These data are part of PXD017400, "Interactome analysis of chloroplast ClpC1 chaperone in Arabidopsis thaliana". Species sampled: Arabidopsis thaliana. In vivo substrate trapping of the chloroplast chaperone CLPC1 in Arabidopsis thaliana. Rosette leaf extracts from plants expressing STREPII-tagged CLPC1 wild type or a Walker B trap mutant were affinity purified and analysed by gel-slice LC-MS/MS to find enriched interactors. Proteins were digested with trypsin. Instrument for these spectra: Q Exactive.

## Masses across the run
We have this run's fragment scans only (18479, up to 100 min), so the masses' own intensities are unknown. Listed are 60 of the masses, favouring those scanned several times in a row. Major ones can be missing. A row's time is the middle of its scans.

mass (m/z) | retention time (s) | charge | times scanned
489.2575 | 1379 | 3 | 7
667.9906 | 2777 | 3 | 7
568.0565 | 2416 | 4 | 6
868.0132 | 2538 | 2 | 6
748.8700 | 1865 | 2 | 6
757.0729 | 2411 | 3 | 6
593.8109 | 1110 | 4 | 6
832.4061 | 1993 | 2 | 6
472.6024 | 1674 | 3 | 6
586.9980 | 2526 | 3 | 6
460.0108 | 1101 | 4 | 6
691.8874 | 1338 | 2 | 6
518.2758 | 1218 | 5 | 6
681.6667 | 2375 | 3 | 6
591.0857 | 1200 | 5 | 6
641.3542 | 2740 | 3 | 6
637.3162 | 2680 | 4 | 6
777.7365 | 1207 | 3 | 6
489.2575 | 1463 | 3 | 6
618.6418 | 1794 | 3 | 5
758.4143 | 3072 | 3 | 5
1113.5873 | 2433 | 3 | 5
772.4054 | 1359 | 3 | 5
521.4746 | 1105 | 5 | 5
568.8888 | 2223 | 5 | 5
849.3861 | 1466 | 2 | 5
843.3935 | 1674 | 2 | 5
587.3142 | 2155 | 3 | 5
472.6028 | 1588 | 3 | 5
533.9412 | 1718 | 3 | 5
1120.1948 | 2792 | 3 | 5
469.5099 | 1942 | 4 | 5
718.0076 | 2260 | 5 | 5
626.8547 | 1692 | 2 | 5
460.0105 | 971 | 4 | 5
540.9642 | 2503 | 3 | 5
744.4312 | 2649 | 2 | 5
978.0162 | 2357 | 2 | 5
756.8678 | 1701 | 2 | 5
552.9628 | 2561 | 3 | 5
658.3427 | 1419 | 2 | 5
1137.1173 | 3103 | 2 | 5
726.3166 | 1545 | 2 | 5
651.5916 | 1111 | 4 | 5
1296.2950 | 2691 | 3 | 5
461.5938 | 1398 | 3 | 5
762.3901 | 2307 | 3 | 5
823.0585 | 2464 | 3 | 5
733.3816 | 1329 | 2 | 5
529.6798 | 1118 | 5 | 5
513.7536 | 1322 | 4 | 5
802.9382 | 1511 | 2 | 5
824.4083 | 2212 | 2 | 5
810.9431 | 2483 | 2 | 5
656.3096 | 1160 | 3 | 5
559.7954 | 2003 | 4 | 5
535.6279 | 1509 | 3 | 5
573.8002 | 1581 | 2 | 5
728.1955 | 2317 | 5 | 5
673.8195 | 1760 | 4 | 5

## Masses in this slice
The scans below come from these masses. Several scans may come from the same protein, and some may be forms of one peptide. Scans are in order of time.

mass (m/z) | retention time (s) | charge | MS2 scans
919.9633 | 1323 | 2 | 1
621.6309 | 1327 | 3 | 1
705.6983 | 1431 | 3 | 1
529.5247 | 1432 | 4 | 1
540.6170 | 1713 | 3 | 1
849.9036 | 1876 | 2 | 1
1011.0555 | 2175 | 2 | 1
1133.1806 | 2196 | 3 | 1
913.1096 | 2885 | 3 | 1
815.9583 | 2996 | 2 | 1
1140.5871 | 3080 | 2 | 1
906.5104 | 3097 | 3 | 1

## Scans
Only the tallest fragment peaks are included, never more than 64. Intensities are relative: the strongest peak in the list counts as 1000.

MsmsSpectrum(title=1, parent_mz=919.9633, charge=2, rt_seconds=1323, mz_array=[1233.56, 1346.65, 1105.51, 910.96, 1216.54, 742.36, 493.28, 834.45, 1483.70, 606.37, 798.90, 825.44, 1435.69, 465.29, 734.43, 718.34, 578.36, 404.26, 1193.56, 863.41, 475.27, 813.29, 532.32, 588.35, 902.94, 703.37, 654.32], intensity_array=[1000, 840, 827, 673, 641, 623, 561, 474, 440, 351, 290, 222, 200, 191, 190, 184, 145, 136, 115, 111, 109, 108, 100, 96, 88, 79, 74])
Ranking:
1. EILHIQGGQC(+57.02)GNQIGSK [0.99]
Protein: Tubulin beta-7 chain (TUBB7, P29515) (or a close relative)
Peak identities: y12 at 1233.56, y13 at 1346.65, y11 at 1105.51, prec-H2O^2 at 910.96, y12-NH3 at 1216.54, y14^2 at 742.36, b4 at 493.28, y14 at 1483.70, b5 at 606.37, y15^2 at 798.90, b13 at 1435.69, a4 at 465.29, b6 at 734.43, b13^2 at 718.34, b11 at 1193.56, y8 at 863.41, b4-H2O at 475.27, y5 at 532.32, b5-H2O at 588.35, y7 at 703.37, b12^2 at 654.32

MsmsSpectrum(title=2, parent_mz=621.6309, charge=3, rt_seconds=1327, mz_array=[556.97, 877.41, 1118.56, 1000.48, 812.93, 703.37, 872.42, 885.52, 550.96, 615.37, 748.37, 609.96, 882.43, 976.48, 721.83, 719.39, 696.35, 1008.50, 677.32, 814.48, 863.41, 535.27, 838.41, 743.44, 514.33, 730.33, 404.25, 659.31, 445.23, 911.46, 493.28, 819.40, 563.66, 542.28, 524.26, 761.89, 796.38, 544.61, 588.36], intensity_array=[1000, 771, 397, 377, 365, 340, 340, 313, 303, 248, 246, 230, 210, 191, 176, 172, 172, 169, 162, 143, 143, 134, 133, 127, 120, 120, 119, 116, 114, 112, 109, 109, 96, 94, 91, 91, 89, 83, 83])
Ranking:
1. EILHIQGGQC(+57.02)GNQIGSK and an aluminium ion in place of three protons (+23.958 Da), position not fixed by the fragments [0.40]
Protein: Tubulin beta-7 chain (TUBB7, P29515) (or a close relative), if the peptide is right
Peak identities: b9 at 1000.48, y7 at 703.37, b8 at 872.42, y8 at 863.41, b13^2 at 730.33, y4 at 404.25

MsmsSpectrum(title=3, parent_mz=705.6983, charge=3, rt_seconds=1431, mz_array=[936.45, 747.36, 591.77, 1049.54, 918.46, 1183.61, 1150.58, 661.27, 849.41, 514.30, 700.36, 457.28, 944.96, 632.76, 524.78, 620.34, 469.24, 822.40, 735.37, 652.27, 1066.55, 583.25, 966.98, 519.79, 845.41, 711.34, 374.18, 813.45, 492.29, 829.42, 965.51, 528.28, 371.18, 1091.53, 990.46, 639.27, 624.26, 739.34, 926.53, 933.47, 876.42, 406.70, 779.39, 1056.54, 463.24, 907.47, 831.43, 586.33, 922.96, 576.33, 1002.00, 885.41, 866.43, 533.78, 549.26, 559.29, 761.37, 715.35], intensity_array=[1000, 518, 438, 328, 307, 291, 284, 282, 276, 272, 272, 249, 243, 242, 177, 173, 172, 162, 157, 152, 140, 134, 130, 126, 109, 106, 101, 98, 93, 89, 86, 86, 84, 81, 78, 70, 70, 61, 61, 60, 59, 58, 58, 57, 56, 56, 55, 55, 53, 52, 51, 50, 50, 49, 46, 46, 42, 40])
Ranking:
1. LIHDDKGSVTISNDGATIMK [0.99]
Protein: T-complex protein 1 subunit eta (CCT7, Q9SF16)
Peak identities: y9 at 936.45, y10 at 1049.54, y11 at 1150.58, y8 at 849.41, y18^2 at 944.96, b10-H2O^2 at 524.78, y6 at 620.34, y7 at 735.37, b10 at 1066.55, y4 at 492.29, b9 at 965.51, y17^2 at 876.42, b8 at 866.43, b10^2 at 533.78

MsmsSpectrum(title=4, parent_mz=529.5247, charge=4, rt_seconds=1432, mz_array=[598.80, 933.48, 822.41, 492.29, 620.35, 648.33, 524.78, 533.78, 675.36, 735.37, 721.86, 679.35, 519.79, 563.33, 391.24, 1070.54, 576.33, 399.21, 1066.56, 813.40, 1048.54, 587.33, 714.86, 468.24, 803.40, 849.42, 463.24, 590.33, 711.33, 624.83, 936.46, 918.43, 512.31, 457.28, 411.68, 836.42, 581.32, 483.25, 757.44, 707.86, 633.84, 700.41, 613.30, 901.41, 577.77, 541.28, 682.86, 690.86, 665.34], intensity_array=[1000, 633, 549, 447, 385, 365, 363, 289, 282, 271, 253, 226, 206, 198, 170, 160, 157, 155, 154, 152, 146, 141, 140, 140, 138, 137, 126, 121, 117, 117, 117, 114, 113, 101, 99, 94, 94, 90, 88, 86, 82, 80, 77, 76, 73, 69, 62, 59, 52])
The same neutral mass as scan 3, in a different charge state and at about the same time. Recurring here: that scan's b10, b10^2, y4, y6, y7, y8 and y9.
Ranking:
1. LIHDDKGSVTISNDGATIMK [0.99]
Protein: T-complex protein 1 subunit eta (CCT7, Q9SF16)
Peak identities: y4 at 492.29, y6 at 620.35, b10-H2O^2 at 524.78, b10^2 at 533.78, y7 at 735.37, y5 at 563.33, y3 at 391.24, b10 at 1066.56, b10-H2O at 1048.54, b16-H2O^2 at 803.40, y8 at 849.42, b11^2 at 590.33, b12-H2O^2 at 624.83, y9 at 936.46, y9-H2O at 918.43, b11-H2O^2 at 581.32, b9^2 at 483.25, b12^2 at 633.84, b18^3 at 613.30, b13^2 at 690.86

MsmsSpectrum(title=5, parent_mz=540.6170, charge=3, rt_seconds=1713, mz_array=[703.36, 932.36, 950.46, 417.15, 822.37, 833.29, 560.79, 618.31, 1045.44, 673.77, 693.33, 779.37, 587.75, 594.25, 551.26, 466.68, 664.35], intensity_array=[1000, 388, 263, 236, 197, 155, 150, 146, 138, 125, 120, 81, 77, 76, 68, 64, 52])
Ranking:
1. TIGLDGLKEVC(+57.02)EASK [0.99]
Protein: Thiamine biosynthetic bifunctional enzyme TH1, chloroplastic (TH1, Q5M731)
Peak identities: y13^2 at 703.36, y8 at 950.46, y7 at 822.37, y10^2 at 560.79, y11^2 at 618.31, y6 at 693.33, y5 at 594.25

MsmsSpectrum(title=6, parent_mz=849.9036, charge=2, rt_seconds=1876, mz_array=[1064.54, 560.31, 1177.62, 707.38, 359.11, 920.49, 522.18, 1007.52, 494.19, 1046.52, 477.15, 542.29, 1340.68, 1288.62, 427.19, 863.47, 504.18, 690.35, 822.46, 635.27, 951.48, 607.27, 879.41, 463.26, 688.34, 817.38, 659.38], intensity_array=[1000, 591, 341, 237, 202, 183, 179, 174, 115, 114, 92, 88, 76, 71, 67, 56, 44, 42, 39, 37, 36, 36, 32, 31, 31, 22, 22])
Ranking:
1. DGADYIGSGGVFPTNTK [0.99]
Protein: Thiamine biosynthetic bifunctional enzyme TH1, chloroplastic (TH1, Q5M731)
Peak identities: y11 at 1064.54, y5 at 560.31, y12 at 1177.62, y6 at 707.38, y9 at 920.49, b5 at 522.18, y10 at 1007.52, a5 at 494.19, y11-H2O at 1046.52, y8 at 863.47, b5-H2O at 504.18, y6-NH3 at 690.35, b6 at 635.27, a6 at 607.27

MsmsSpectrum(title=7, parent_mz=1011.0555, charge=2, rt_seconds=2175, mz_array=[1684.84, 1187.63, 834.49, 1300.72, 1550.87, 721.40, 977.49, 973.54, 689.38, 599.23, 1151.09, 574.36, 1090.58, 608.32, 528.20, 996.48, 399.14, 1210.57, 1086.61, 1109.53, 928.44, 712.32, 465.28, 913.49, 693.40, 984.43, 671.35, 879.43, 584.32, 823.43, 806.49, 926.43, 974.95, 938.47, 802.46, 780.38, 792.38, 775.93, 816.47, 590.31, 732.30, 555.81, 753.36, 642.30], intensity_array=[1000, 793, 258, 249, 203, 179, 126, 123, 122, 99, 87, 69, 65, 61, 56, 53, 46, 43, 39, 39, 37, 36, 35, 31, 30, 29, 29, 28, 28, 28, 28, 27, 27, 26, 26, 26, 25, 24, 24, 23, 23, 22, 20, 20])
Ranking:
1. GVQSVHLLPPEFISEQLK [0.90]
Protein: Thiamine biosynthetic bifunctional enzyme TH1, chloroplastic (TH1, Q5M731)
Peak identities: y10 at 1187.63, b8 at 834.49, y11 at 1300.72, y13 at 1550.87, b7 at 721.40, y17-H2O^2 at 973.54, y9 at 1090.58, b6 at 608.32, int(PPEFIS) at 671.35, a8 at 806.49, y13^2 at 775.93, b8-H2O at 816.47, b6-H2O at 590.31

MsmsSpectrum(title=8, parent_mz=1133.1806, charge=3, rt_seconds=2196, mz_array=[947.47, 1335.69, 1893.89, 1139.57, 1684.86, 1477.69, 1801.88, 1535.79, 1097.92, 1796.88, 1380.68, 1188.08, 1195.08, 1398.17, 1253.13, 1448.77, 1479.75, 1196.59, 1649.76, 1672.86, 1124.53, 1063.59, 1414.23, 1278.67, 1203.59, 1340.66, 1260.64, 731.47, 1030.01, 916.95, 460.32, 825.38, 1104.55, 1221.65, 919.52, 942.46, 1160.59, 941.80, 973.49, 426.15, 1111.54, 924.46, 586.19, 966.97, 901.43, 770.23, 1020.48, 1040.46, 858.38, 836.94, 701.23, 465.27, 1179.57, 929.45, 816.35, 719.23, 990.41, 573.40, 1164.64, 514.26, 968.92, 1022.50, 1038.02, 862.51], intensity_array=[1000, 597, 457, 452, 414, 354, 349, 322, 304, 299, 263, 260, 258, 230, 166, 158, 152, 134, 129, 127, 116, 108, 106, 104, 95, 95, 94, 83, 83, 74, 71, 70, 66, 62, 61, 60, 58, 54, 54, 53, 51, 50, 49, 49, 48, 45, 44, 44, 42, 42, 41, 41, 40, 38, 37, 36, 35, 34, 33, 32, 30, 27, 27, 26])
Ranking:
1. EAENC(+57.02)DC(+57.02)LQGFQVC(+71.04)HSLGGGTGSGMGTLLISK [0.70]
Protein: Tubulin beta-7 chain (TUBB7, P29515) (or a close relative), if the peptide is right
Peak identities: y15 at 1335.69, y23^2 at 1139.57, y28^2 at 1477.69, y17 at 1535.79, y24-NH3^2 at 1195.08, y16 at 1448.77, y18 at 1672.86, y11 at 1063.59, y14 at 1278.67, y24^2 at 1203.59, y7 at 731.47, y4 at 460.32, y13 at 1221.65, y9 at 919.52, y20^2 at 973.49, b5-H2O at 586.19, y18^2 at 836.94, b6-H2O at 701.23, b6 at 719.23, y5 at 573.40, y12 at 1164.64, y8 at 862.51

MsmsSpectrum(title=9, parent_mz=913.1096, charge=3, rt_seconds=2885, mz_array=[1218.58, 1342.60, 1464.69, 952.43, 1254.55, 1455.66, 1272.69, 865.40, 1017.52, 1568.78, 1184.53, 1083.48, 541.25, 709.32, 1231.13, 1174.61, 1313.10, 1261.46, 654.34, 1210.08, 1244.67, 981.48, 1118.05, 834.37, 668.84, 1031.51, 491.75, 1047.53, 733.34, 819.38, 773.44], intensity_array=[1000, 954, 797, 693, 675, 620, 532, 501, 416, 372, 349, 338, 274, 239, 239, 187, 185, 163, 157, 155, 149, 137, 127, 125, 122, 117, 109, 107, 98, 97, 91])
Ranking:
1. LSTPSFGDLNHLISATMSGVTC(+57.02)C(+57.02)LR [0.90]
Protein: Tubulin beta-7 chain (TUBB7, P29515)
Peak identities: y22^2 at 1218.58, y12 at 1342.60, y8 at 952.43, y13 at 1455.66, y7 at 865.40, y14 at 1568.78, y10 at 1184.53, y9 at 1083.48, y5 at 709.32, y22-NH3^2 at 1210.08

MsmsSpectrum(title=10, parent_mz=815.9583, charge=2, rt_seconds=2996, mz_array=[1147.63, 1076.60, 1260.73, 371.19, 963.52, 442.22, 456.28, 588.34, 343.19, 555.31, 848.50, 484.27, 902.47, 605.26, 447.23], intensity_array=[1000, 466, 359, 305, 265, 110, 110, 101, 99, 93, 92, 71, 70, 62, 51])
Ranking:
1. AGELIALDFIDNVIK [0.90]
Protein: Phosphoethanolamine N-methyltransferase 1 (NMT1, Q9FR44)
Peak identities: y10 at 1147.63, y9 at 1076.60, y11 at 1260.73, b4 at 371.19, y8 at 963.52, y4-NH3 at 456.28, y5 at 588.34, b6 at 555.31, y7 at 848.50, b5 at 484.27

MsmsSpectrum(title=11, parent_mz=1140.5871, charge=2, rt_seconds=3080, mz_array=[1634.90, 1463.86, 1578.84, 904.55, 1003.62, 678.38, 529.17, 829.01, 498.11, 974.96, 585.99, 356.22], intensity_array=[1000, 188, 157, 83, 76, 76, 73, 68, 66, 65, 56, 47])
Ranking:
1. SQDSEVGDGTTTVVLLAAEFLK [0.60]
Protein: T-complex protein 1 subunit eta (CCT7, Q9SF16), if the peptide is right
Peak identities: y16 at 1634.90, y8 at 904.55, y9 at 1003.62, y6 at 678.38

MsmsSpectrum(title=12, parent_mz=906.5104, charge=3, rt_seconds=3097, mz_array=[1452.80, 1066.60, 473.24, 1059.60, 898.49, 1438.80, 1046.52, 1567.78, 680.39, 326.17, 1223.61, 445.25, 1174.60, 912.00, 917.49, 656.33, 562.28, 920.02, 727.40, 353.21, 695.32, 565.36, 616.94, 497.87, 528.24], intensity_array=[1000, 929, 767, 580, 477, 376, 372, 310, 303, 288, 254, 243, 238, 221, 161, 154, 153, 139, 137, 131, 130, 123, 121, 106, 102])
Ranking:
1. (-17.03)-QTIFLPVVGLVDPDTLKPGDLVGVNK [0.60]
Protein: 26S proteasome regulatory subunit 6A homolog B (RPT5B, O04019), if the peptide is right
Peak identities: y14 at 1452.80, y21^2 at 1066.60, b4 at 473.24, y9 at 898.49, b3 at 326.17, y7-NH3 at 727.40

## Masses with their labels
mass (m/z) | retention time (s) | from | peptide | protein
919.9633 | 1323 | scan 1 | EILHIQGGQC(+57.02)GNQIGSK | TUBB7 (or a close relative)
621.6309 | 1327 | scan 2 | EILHIQGGQC(+57.02)GNQIGSK + an aluminium ion in place of three protons (+23.958 Da) (site open) (only a guess) | TUBB7 (or a close relative), if the peptide is right
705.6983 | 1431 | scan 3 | LIHDDKGSVTISNDGATIMK | CCT7
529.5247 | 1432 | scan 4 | LIHDDKGSVTISNDGATIMK | CCT7
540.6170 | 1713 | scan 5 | TIGLDGLKEVC(+57.02)EASK | TH1
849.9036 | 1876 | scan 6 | DGADYIGSGGVFPTNTK | TH1
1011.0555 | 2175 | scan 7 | GVQSVHLLPPEFISEQLK | TH1
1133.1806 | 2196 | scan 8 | EAENC(+57.02)DC(+57.02)LQGFQVC(+71.04)HSLGGGTGSGMGTLLISK (uncertain) | TUBB7 (or a close relative), if the peptide is right
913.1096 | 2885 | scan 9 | LSTPSFGDLNHLISATMSGVTC(+57.02)C(+57.02)LR | TUBB7
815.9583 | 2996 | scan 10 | AGELIALDFIDNVIK | NMT1
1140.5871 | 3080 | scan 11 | SQDSEVGDGTTTVVLLAAEFLK (uncertain) | CCT7, if the peptide is right
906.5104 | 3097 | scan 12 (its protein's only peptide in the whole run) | (-17.03)-QTIFLPVVGLVDPDTLKPGDLVGVNK (uncertain) | RPT5B, if the peptide is right (rests on one peptide)

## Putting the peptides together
- Scans 1 and 9: 2 peptides of Tubulin beta-7 chain (TUBB7, P29515). These scans cover residues 3-19 and 217-241 of its 449 residues. 1 of the peptides could also come from a close relative. Scans 2 and 8 may belong here too.
- Scans 5, 6 and 7: 3 peptides of Thiamine biosynthetic bifunctional enzyme TH1, chloroplastic (TH1, Q5M731). These scans cover residues 75-92, 429-445 and 450-464 of its 522 residues.